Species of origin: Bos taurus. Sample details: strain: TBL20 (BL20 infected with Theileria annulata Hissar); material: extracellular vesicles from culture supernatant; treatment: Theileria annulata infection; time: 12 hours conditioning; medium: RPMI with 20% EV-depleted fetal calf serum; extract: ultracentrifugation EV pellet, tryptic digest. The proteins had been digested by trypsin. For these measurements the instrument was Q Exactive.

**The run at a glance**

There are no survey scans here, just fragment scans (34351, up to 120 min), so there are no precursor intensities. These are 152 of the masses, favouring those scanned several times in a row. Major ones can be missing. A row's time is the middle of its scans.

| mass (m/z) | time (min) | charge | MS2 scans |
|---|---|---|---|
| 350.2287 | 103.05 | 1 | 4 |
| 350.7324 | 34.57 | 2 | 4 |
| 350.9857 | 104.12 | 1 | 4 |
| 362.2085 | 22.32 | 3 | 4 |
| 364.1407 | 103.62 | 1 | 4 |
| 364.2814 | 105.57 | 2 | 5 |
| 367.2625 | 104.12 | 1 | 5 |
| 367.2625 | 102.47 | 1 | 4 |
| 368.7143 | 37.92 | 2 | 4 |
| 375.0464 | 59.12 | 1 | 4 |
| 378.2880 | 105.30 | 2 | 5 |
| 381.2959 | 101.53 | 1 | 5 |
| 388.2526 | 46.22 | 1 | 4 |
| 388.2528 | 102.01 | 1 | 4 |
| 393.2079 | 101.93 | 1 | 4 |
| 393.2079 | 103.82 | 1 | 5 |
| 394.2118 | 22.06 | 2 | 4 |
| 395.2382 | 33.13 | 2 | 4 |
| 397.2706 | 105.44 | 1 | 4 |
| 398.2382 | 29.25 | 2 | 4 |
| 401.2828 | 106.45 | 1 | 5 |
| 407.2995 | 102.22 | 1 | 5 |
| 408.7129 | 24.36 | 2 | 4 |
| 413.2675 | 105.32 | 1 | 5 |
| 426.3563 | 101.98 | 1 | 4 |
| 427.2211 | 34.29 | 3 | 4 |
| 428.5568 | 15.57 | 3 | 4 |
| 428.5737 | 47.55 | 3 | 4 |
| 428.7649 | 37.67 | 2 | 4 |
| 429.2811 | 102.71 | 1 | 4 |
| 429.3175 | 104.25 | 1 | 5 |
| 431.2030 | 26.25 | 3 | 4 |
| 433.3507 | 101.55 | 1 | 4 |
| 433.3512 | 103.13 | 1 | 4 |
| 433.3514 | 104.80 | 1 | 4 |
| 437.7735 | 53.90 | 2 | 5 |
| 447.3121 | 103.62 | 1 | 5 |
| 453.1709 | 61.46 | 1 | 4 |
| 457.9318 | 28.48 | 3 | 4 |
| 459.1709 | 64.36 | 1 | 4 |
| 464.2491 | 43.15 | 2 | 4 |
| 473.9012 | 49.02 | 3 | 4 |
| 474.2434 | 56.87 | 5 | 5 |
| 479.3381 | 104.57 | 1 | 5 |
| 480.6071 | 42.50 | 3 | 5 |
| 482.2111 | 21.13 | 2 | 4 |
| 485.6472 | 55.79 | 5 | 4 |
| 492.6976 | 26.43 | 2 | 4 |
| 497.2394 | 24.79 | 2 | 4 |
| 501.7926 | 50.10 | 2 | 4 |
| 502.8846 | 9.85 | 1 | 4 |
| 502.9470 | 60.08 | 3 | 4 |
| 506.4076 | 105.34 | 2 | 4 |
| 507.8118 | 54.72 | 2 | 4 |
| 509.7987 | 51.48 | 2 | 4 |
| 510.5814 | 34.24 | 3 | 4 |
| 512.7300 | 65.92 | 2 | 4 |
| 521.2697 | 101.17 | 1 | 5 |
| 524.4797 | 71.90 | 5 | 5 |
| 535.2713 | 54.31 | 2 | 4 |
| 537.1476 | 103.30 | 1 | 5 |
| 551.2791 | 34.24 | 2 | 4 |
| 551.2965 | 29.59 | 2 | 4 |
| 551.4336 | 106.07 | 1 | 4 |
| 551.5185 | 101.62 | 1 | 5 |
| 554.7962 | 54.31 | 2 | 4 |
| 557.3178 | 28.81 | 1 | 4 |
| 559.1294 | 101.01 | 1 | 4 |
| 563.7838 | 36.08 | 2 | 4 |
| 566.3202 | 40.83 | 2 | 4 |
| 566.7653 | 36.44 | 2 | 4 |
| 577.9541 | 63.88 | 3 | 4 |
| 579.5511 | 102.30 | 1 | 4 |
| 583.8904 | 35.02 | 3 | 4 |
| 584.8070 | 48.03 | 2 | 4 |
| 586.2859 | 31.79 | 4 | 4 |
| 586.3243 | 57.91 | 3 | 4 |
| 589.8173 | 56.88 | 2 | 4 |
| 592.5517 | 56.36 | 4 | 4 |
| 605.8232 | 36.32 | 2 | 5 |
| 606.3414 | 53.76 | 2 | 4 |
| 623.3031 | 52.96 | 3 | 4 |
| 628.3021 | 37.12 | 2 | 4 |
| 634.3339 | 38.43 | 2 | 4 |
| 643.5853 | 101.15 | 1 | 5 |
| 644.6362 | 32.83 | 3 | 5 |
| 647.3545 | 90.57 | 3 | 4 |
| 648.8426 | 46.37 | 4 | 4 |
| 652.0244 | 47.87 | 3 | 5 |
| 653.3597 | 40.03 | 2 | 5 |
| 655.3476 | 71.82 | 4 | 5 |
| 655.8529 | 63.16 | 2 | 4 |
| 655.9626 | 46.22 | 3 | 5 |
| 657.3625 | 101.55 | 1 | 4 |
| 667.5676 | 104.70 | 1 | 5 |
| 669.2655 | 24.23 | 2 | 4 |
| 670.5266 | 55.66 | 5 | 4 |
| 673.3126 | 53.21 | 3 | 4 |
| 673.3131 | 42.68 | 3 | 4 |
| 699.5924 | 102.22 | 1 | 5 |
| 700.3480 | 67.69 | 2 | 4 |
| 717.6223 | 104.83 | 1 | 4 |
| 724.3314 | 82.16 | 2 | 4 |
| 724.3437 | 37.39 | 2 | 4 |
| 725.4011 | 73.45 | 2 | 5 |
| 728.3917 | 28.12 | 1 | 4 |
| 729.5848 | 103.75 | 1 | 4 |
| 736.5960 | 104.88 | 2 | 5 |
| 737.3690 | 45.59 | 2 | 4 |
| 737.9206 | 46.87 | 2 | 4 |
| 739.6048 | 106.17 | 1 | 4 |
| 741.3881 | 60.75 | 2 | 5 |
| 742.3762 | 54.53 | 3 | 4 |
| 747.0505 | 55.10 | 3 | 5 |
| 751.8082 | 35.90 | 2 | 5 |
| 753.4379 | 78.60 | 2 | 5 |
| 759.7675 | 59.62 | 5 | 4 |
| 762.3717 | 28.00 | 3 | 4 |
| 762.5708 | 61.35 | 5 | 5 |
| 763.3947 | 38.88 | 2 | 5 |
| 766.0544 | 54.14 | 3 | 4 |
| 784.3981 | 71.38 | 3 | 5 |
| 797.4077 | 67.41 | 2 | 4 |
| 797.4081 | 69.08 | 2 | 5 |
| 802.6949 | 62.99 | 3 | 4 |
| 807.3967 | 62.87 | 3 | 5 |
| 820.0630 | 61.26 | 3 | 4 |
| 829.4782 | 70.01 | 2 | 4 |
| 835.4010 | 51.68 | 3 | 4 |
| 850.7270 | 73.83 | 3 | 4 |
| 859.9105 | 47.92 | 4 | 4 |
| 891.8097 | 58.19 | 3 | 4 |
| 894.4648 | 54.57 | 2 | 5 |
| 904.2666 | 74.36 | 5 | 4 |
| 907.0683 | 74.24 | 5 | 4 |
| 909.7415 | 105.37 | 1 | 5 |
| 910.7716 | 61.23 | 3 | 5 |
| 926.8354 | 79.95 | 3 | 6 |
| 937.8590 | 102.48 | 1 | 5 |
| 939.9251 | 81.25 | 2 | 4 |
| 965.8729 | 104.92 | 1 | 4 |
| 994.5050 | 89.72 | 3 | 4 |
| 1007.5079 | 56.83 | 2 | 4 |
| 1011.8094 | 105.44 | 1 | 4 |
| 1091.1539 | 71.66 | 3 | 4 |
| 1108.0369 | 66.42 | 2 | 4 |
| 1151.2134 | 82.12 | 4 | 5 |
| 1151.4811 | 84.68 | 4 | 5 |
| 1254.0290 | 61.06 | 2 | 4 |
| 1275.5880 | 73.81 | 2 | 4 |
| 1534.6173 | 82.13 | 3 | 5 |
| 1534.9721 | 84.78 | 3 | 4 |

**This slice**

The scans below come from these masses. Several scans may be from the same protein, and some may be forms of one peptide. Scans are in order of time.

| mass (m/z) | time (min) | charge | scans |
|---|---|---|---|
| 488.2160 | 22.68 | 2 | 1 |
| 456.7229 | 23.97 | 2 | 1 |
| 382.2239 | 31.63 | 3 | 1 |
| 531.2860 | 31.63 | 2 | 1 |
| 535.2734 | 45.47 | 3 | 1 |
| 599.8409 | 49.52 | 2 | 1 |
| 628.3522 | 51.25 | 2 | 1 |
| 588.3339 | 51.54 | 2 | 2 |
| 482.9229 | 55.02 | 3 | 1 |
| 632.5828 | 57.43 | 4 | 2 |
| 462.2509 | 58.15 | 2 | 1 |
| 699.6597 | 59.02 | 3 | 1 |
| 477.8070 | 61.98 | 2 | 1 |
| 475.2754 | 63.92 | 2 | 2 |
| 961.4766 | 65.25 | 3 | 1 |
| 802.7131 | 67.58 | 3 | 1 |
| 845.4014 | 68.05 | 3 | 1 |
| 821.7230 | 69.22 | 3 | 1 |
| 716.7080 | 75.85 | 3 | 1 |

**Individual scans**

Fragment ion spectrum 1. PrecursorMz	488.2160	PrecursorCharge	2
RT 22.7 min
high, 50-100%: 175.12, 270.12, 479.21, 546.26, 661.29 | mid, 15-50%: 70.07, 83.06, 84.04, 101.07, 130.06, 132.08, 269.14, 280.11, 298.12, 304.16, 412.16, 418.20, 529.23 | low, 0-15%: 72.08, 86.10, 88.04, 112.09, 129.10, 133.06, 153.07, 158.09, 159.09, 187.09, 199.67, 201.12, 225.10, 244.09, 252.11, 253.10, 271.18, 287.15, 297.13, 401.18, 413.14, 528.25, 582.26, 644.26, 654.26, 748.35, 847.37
Ion assignments:
- y1 +R, 175.12
- y2 +E, 304.16
- y3 +N, 418.20
- y4 +Q, 546.26
- y5 +D, 661.29
- y6 +W, 847.37
- y1-NH3, 158.09
- y3-NH3, 401.18
- y4-H2O, 528.25
- y4-NH3, 529.23
- y5-NH3, 644.26
- b2-H2O, 297.13
- b2-NH3, 298.12
- b3-H2O, 412.16
- b3-NH3, 413.14
- b5-H2O, 654.26
- a1, 101.07
- a2, 287.15
- prec-H2O 2+, 479.21
- internal-DQ, 244.09
- imm E-H2O, 84.04
- imm D, 88.04
- imm R-NH3, 112.09
- imm W, 159.09
First choice: QWDQNER
Match confidence: very strong, 99%
Source protein: SLC3A2 protein (SLC3A2, Q08DL0)

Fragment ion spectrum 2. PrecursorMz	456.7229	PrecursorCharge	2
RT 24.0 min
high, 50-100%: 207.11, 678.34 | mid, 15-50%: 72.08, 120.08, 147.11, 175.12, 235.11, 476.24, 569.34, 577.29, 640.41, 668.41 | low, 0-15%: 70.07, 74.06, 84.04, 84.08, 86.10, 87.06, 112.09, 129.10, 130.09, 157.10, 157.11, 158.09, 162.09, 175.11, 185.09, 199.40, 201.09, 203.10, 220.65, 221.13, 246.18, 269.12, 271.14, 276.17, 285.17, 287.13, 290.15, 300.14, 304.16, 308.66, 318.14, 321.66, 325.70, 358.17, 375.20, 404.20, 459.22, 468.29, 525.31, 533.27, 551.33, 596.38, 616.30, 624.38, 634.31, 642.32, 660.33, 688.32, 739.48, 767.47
Ion assignments:
- y1 +R, 175.12
- y2 +E, 304.16
- y5 +SVS, 577.29
- y6 +T, 678.34
- b2 +YA, 235.11
- y1-H2O, 157.11
- y1-NH3, 158.09
- y2-NH3, 287.13
- y6-H2O, 660.33
- b3-H2O, 318.14
- a2, 207.11
- imm V, 72.08
- imm T, 74.06
- imm E-H2O, 84.04
- imm R-NH3, 112.09
First choice: YATSVSER
Match confidence: moderate, 80%
Source protein: Rab11 family-interacting protein 1 (RAB11FIP1, E1BKQ2), if the peptide is right

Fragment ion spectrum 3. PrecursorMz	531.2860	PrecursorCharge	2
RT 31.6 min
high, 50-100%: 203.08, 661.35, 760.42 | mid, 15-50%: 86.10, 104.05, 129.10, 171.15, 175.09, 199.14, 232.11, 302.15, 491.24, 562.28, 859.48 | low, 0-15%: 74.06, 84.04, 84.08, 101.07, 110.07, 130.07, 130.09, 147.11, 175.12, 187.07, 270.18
Ion assignments:
- y1 +K, 147.11
- y5, 491.24
- y6 +A, 562.28
- y7 +V, 661.35
- y8 +V, 760.42
- y9 +V, 859.48
- b2 +MA, 203.08
- b3 +V, 302.15
- y1-H2O, 129.10
- y1-NH3, 130.09
- a2, 175.09
- internal-VV-CO, 171.15
- internal-VV, 199.14
- internal-AVV, 270.18
- imm T, 74.06
- imm E-H2O, 84.04
- imm K-NH3, 84.08
- imm M, 104.05
First choice: MAVVVAGGTEK
Match confidence: very strong, 99%
Source protein: SLC3A2 protein (SLC3A2, Q08DL0)

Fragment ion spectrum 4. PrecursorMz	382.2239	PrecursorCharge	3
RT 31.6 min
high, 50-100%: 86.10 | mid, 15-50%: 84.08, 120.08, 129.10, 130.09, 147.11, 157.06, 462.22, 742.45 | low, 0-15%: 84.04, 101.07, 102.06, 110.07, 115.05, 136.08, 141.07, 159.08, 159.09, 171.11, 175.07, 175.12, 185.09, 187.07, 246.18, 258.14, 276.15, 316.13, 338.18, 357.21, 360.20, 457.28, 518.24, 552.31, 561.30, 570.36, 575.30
Ion assignments:
- y1 +K, 147.11
- y2 +E, 276.15
- y4 +GE, 462.22
- y5 +L, 575.30
- b5, 457.28
- b6 +L, 570.36
- y1-H2O, 129.10
- y1-NH3, 130.09
- y2-H2O, 258.14
- internal-GE-CO, 159.08
- internal-AV, 171.11
- internal-GE, 187.07
- imm E-H2O, 84.04
- imm K-NH3, 84.08
- imm L/I, 86.10
- imm E, 102.06
First choice: KAAVSLLGEEK
Match confidence: strong, 85%
Source protein: Receptor expression-enhancing protein 5 (REEP5, Q29RM3)

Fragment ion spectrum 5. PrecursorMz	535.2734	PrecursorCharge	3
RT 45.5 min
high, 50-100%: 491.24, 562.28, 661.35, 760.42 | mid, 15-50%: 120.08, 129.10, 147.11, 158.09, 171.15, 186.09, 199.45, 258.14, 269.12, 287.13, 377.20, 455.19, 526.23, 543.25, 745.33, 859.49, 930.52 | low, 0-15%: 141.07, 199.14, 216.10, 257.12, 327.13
Relative to scan 3, this peptide measures about 542.24 Da heavier. Shared peaks include that scan's y1, y5, y6, y7, y8 and y9. Shifted by that mass: scan 3's b2 to 745.33 (b9 here).
Ion assignments:
- y1 +K, 147.11
- y3 +TE, 377.20
- y5 +GG, 491.24
- y6 +A, 562.28
- y7 +V, 661.35
- y8 +V, 760.42
- y9 +V, 859.49
- y10 +A, 930.52
- b2 +NA, 186.09
- b3 +A, 257.12
- b7, 543.25
- b9 +MA, 745.33
- y1-H2O, 129.10
- y2-H2O, 258.14
- b4-NH3, 327.13
- b6-NH3, 455.19
- b7-NH3, 526.23
- a2, 158.09
- internal-VV-CO, 171.15
- internal-VV, 199.14
- internal-ASG, 216.10
- internal-AASG, 287.13
First choice: NAASGAAMAVVVAGGTEK
Match confidence: very strong, 99%
Source protein: SLC3A2 protein (SLC3A2, Q08DL0)

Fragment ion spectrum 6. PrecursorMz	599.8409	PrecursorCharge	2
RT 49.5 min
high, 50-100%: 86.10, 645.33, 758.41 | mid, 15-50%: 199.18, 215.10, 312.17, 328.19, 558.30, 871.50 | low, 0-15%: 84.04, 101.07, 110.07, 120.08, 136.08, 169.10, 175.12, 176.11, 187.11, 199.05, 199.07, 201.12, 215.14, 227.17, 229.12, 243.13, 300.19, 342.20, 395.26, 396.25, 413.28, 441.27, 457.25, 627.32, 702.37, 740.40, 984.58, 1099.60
Ion assignments:
- y1 +R, 175.12
- y4 +QPG, 457.25
- y5 +T, 558.30
- y6 +S, 645.33
- y7 +L, 758.41
- y8 +L, 871.50
- y9 +L, 984.58
- y10 +D, 1099.60
- b2 +VD, 215.10
- b3 +L, 328.19
- b4 +L, 441.27
- y3-NH3, 312.17
- y6-H2O, 627.32
- y7-H2O, 740.40
- a2, 187.11
- a3, 300.19
- a4, 413.28
- internal-LL-CO, 199.18
- internal-LS, 201.12
- internal-LL, 227.17
- internal-DL, 229.12
- internal-DLL, 342.20
- imm Q-NH3, 84.04
- imm L/I, 86.10
- imm Q, 101.07
First choice: VDLLLSTQPGR
Match confidence: very strong, 99%
Source protein: SLC3A2 protein (SLC3A2, Q08DL0)

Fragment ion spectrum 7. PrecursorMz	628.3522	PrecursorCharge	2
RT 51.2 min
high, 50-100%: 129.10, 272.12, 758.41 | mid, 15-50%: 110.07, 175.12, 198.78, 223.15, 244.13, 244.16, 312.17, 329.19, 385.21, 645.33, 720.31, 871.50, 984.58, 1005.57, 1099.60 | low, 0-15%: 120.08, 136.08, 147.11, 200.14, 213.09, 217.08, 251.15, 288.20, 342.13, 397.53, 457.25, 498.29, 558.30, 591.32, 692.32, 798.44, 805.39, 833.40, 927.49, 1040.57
Against scan 6, this peptide measures about 57.02 Da heavier. The peaks in common include scan 6's y1, y4, y5, y6, y7, y8, y9 and y10. Shifted by that mass: that scan's b2 to 272.12, b3 to 385.21, b4 to 498.29.
Ion assignments:
- y1 +R, 175.12
- y3 +PG, 329.19
- y4 +Q, 457.25
- y5 +T, 558.30
- y6 +S, 645.33
- y7 +L, 758.41
- y8 +L, 871.50
- y9 +L, 984.58
- y10 +D, 1099.60
- b2 +[Carbamidomethyl]-VD, 272.12
- b3 +L, 385.21
- b4 +L, 498.29
- y3-NH3, 312.17
- a1, 129.10
- a2, 244.13
First choice: [Carbamidomethyl]-VDLLLSTQPGR
Match confidence: strong, 90%
Source protein: SLC3A2 protein (SLC3A2, Q08DL0)

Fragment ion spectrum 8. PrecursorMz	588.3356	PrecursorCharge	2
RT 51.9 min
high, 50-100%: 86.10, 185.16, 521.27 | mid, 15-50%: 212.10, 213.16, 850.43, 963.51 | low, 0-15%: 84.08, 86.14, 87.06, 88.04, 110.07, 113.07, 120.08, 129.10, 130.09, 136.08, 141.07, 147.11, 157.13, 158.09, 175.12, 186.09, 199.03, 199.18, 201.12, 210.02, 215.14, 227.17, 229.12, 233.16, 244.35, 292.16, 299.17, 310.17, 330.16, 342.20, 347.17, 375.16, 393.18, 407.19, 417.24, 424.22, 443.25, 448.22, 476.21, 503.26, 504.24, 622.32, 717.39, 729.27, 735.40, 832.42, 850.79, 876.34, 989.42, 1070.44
Ion assignments:
- y1 +K, 147.11
- y2 +Y, 310.17
- y3 +N, 424.22
- y4 +P, 521.27
- y5 +T, 622.32
- y6 +L, 735.40
- y7 +D, 850.43
- y8 +L, 963.51
- b2 +VI, 213.16
- y1-H2O, 129.10
- y1-NH3, 130.09
- y2-H2O, 292.16
- y3-NH3, 407.19
- y4-H2O, 503.26
- y4-NH3, 504.24
- y6-H2O, 717.39
- y7-H2O, 832.42
- a2, 185.16
- internal-IL-CO, 199.18
- internal-LD-CO, 201.12
- internal-PN, 212.10
- internal-LT, 215.14
- internal-IL, 227.17
- internal-LD, 229.12
- internal-DLT, 330.16
- internal-ILD, 342.20
- internal-PNY, 375.16
- internal-LDLT, 443.25
- internal-TPNY, 476.21
- imm K-NH3, 84.08
- imm L/I, 86.10
- imm N, 87.06
- imm D, 88.04
- imm Y, 136.08
First choice: VILDLTPNYK
Match confidence: very strong, 99%
Source protein: SLC3A2 protein (SLC3A2, Q08DL0)

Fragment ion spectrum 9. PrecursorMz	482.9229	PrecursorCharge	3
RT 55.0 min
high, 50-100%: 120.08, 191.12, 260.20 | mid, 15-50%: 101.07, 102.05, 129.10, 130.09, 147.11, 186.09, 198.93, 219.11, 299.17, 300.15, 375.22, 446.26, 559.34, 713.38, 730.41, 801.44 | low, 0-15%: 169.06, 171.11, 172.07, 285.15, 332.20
Ion assignments:
- y1 +K, 147.11
- y2 +L, 260.20
- y3 +D, 375.22
- y4 +A, 446.26
- y5 +L, 559.34
- y7 +GN, 730.41
- y8 +A, 801.44
- b2 +AF, 219.11
- b3 +L, 332.20
- y1-H2O, 129.10
- y1-NH3, 130.09
- y7-NH3, 713.38
- a2, 191.12
- internal-LG, 171.11
- internal-GN, 172.07
- internal-GQ, 186.09
- internal-GNL, 285.15
- internal-LGQ, 299.17
- internal-LAD, 300.15
- imm Q, 101.07
- imm E, 102.05
- imm F, 120.08
First choice: AFLGQEAGNLADLK
Match confidence: very strong, 99%
Source protein: SLC3A2 protein (SLC3A2, Q08DL0)

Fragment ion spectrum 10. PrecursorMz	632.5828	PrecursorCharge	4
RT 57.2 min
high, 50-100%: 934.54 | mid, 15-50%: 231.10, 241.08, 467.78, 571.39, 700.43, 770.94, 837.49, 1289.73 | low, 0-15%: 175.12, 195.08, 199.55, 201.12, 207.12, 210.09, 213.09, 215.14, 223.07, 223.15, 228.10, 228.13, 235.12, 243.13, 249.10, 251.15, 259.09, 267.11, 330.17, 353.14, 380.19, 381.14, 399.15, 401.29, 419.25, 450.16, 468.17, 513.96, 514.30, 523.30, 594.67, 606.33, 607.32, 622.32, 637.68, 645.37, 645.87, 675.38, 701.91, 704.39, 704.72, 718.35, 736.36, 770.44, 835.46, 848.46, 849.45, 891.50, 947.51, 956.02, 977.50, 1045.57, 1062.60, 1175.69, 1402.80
Ion assignments:
- y1 +R, 175.12
- y3 +LL, 401.29
- y5 +GL, 571.39
- y6 +E, 700.43
- y7 +H, 837.49
- y7 2+, 419.25
- y8 +P, 934.54
- y8 2+, 467.78
- y9 +Q, 1062.60
- y10 +L, 1175.69
- y11 +N, 1289.73
- y11 2+, 645.37
- y12 +L, 1402.80
- y12 2+, 701.91
- y13 2+ +H, 770.44
- y13 3+, 513.96
- y15 2+ +LE, 891.50
- y15 3+, 594.67
- y16 2+ +E, 956.02
- y16 3+, 637.68
- y17 3+ +L, 675.38
- y18 3+ +S, 704.39
- b2 +EE, 259.09
- y9-NH3, 1045.57
- y9-NH3 2+, 523.30
- y16-NH3 2+, 947.51
- b2-H2O, 241.08
- b4-H2O, 399.15
- a2, 231.10
- internal-SL, 201.12
- internal-PH-CO, 207.12
- internal-LE-CO, 215.14
- internal-HL-CO, 223.15
- internal-LN, 228.13
- internal-PH, 235.12
- internal-LE, 243.13
- internal-EH-H2O, 249.10
- internal-HL, 251.15
- internal-EH, 267.11
- internal-SLE, 330.17
- internal-LEH, 380.19
- y13 3+ iso1, 514.30
- y11 2+ iso1, 645.87
- y18 3+ iso1, 704.72
- y13 2+ iso1, 770.94
First choice: EEGTSLELEHLNLQPHEGLLLR
Match confidence: very strong, 99%
Source protein: SLC3A2 protein (SLC3A2, Q08DL0)

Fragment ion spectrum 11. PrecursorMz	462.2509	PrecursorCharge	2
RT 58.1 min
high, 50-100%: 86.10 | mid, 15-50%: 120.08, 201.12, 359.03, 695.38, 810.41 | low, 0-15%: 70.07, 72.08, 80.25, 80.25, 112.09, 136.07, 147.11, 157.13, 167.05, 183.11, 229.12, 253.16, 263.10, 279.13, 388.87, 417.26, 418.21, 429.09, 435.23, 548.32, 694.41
Ion assignments:
- y2 +PY, 279.13
- y3 +R, 435.23
- y4 +L, 548.32
- y5 +F, 695.38
- y6 +D, 810.41
- b2 +LD, 229.12
- y3-NH3, 418.21
- a2, 201.12
- internal-DF, 263.10
- internal-FLR, 417.26
- imm P, 70.07
- imm L/I, 86.10
- imm R-NH3, 112.09
- imm F, 120.08
- imm Y, 136.07
First choice: LDFLRPY
Match confidence: very strong, 99%
Source protein: Proteasome subunit beta type-7 (PSMB7, Q2TBP0)

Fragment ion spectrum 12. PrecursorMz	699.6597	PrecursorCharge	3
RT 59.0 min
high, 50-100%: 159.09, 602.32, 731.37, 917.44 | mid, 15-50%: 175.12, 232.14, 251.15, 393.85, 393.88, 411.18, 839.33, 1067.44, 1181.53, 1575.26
Ion assignments:
- y1 +R, 175.12
- y2 +G, 232.14
- y5 +EQL, 602.32
- y6 +E, 731.37
- y7 +W, 917.44
- b2 +LH, 251.15
- b3 +C[Carbamidomethyl], 411.18
- b7, 839.33
- b9 +LD, 1067.44
- imm W, 159.09
First choice: LHC[Carbamidomethyl]PSEDLDLWEEQLGR
Match confidence: very strong, 99%
Source protein: PH and SEC7 domain-containing protein 4 (PSD4, A0AAA9T2P1)

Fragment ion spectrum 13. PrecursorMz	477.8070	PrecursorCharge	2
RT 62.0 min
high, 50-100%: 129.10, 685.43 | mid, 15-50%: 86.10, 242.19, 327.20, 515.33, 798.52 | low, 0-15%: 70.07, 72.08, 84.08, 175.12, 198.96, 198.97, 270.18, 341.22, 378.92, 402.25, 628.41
Ion assignments:
- y1 +R, 175.12
- y3 +NL, 402.25
- y4 +I, 515.33
- y5 +I, 628.41
- b3 +TPK, 327.20
- internal-IIN, 341.22
- imm P, 70.07
- imm K-NH3, 84.08
- imm L/I, 86.10
First choice: TPKIINLR
Match confidence: strong, 85%
Source protein: Structural maintenance of chromosomes flexible hinge domain-containing protein 1 (SMCHD1, A0AAA9RTW0)

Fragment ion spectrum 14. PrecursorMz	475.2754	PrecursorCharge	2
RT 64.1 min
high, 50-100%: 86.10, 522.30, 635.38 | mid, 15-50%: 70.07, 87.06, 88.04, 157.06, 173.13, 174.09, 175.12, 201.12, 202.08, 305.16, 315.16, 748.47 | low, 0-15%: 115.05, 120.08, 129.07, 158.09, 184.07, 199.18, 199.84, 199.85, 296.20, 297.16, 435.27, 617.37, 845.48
Ion assignments:
- y1 +R, 175.12
- y3 +LF, 435.27
- y4 +S, 522.30
- y5 +L, 635.38
- y6 +L, 748.47
- b2 +NS, 202.08
- b3 +L, 315.16
- y1-NH3, 158.09
- y2-NH3, 305.16
- y5-H2O, 617.37
- b2-H2O, 184.07
- b3-H2O, 297.16
- a1, 87.06
- a2, 174.09
- internal-SL-CO, 173.13
- internal-SL, 201.12
- imm L/I, 86.10
- imm F, 120.08
First choice: NSLLSLFR
Match confidence: very strong, 99%
Source protein: SLC3A2 protein (SLC3A2, Q08DL0)

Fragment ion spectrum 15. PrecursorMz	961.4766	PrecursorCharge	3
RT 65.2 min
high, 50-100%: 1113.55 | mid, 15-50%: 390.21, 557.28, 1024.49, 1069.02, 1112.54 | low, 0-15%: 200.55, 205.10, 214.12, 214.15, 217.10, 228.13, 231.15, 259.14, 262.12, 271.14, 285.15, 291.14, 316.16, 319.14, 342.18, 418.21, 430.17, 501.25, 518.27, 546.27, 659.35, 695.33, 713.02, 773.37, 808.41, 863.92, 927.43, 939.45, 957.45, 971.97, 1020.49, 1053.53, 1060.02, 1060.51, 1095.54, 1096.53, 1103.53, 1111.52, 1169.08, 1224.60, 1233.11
Ion assignments:
- y5, 773.37
- y8 +PSR, 1113.55
- y8 2+, 557.28
- y14 2+, 863.92
- y16 2+ +SE, 971.97
- y17 2+ +P, 1020.49
- y18 2+ +P, 1069.02
- y19 2+ +S, 1112.54
- y20 2+ +I, 1169.08
- y21 2+ +Q, 1233.11
- b2 +GF, 205.10
- b3 +G, 262.12
- b4 +G, 319.14
- b5 +V, 418.21
- b6 +Q, 546.27
- b7 +I, 659.35
- y8-H2O, 1095.54
- y8-NH3, 1096.53
- y18-H2O 2+, 1060.02
- y18-NH3 2+, 1060.51
- y19-H2O 2+, 1103.53
- y21-NH3 2+, 1224.60
- a4, 291.14
- a5, 390.21
- a6, 518.27
- internal-GGV, 214.12
- internal-VQ, 228.13
- internal-GVQ, 285.15
- internal-GGVQ, 342.18
First choice: GFGGVQISPPSENAVITDPSRPWWER
Match confidence: strong, 90%
Source protein: Alpha-amylase (AMY2A, Q3MHH8)

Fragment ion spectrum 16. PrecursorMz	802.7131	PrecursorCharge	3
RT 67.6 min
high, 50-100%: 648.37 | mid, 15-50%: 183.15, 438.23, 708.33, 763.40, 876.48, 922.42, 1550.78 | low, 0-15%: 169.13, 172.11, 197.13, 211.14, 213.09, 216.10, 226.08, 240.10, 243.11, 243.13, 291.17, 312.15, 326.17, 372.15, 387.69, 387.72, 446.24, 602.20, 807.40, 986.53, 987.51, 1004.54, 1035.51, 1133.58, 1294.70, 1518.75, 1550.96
Ion assignments:
- y3 +GSK, 291.17
- y4 +F, 438.23
- y6 +PI, 648.37
- y7 +D, 763.40
- y8 +I, 876.48
- y9 +Q, 1004.54
- y10 +E, 1133.58
- b2 +NQ, 243.11
- b3 +E, 372.15
- b5 +DD, 602.20
- y9-H2O, 986.53
- y9-NH3, 987.51
- b2-NH3, 226.08
- internal-PI-CO, 183.15
- internal-PI, 211.14
- internal-DP, 213.09
- internal-TN, 216.10
- internal-LE, 243.13
- internal-IDP, 326.17
First choice: NQEDDLTETNLEQIDPIFGSK
Match confidence: very strong, 99%
Source protein: SLC3A2 protein (SLC3A2, Q08DL0)

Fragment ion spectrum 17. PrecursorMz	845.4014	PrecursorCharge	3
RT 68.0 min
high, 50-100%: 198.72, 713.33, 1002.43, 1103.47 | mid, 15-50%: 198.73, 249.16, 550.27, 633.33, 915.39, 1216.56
Ion assignments:
- y5, 550.27
- y6 +Y, 713.33
- y8 +SD, 915.39
- y9 +S, 1002.43
- y10 +T, 1103.47
- y11 +I, 1216.56
- b5, 633.33
- a2, 249.16
First choice: IYQEVIDLGGETITSSDYFGNGR
Match confidence: strong, 90%
Source protein: Alpha-amylase (AMY2A, Q3MHH8)

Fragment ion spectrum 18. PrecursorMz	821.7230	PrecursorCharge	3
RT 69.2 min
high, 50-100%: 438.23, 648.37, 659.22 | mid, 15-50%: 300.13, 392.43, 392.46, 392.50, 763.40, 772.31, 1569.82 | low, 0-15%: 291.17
Ion assignments:
- y3 +GSK, 291.17
- y4 +F, 438.23
- y6 +PI, 648.37
- y7 +D, 763.40
- b2 +[Carbamidomethyl]-NQ, 300.13
- b5 +EDD, 659.22
- b6 +L, 772.31
First choice: [Carbamidomethyl]-NQEDDLTETNLEQIDPIFGSK
Match confidence: weak, 40%
Source protein: SLC3A2 protein (SLC3A2, Q08DL0), if the peptide is right

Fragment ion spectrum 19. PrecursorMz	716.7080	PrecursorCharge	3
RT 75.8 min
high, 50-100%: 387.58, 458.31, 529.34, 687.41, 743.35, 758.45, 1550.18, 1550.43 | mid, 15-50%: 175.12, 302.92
Ion assignments:
- y1 +R, 175.12
- y4 +GLI, 458.31
- y5 +A, 529.34
- y7 +SA, 687.41
- y8 +A, 758.45
- b7, 743.35
First choice: LEGSEVQLLEYEASAAGLIR
Match confidence: strong, 90%
Source protein: Dipeptidyl peptidase 3 (DPP3, A0AAA9T7D8)

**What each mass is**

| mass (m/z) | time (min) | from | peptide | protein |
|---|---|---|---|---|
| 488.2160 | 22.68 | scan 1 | QWDQNER | SLC3A2 |
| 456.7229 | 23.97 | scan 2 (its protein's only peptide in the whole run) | YATSVSER (uncertain) | RAB11FIP1, if the peptide is right (rests on one peptide) |
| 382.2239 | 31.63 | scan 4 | KAAVSLLGEEK | REEP5 |
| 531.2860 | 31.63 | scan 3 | MAVVVAGGTEK | SLC3A2 |
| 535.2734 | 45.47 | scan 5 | NAASGAAMAVVVAGGTEK | SLC3A2 |
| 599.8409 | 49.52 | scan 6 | VDLLLSTQPGR | SLC3A2 |
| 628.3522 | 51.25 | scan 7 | [Carbamidomethyl]-VDLLLSTQPGR | SLC3A2 |
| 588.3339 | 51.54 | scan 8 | VILDLTPNYK | SLC3A2 |
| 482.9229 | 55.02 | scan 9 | AFLGQEAGNLADLK | SLC3A2 |
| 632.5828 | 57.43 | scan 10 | EEGTSLELEHLNLQPHEGLLLR | SLC3A2 |
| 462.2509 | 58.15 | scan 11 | LDFLRPY | PSMB7 |
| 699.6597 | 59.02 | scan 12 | LHC[Carbamidomethyl]PSEDLDLWEEQLGR | PSD4 |
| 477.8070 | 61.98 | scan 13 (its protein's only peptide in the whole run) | TPKIINLR | SMCHD1 (rests on one peptide) |
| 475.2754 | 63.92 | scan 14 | NSLLSLFR | SLC3A2 |
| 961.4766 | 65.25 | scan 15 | GFGGVQISPPSENAVITDPSRPWWER | AMY2A |
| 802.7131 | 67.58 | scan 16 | NQEDDLTETNLEQIDPIFGSK | SLC3A2 |
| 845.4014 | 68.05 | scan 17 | IYQEVIDLGGETITSSDYFGNGR | AMY2A |
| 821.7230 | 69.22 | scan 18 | [Carbamidomethyl]-NQEDDLTETNLEQIDPIFGSK (only a guess) | SLC3A2, if the peptide is right |
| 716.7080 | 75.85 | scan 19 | LEGSEVQLLEYEASAAGLIR | DPP3 |

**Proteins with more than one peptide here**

- Scans 1, 3, 5, 6, 7, 8, 9, 10, 14 and 16: 9 peptides of SLC3A2 protein (SLC3A2, Q08DL0). These scans cover residues 64-81, 173-186, 208-228, 245-254, 459-466, 498-504 and 535-567 of its 572 residues. Scan 18 may belong here too.
- Scans 15 and 17: 2 peptides of Alpha-amylase (AMY2A, Q3MHH8). These scans cover residues 51-76 and 245-267 of its 511 residues.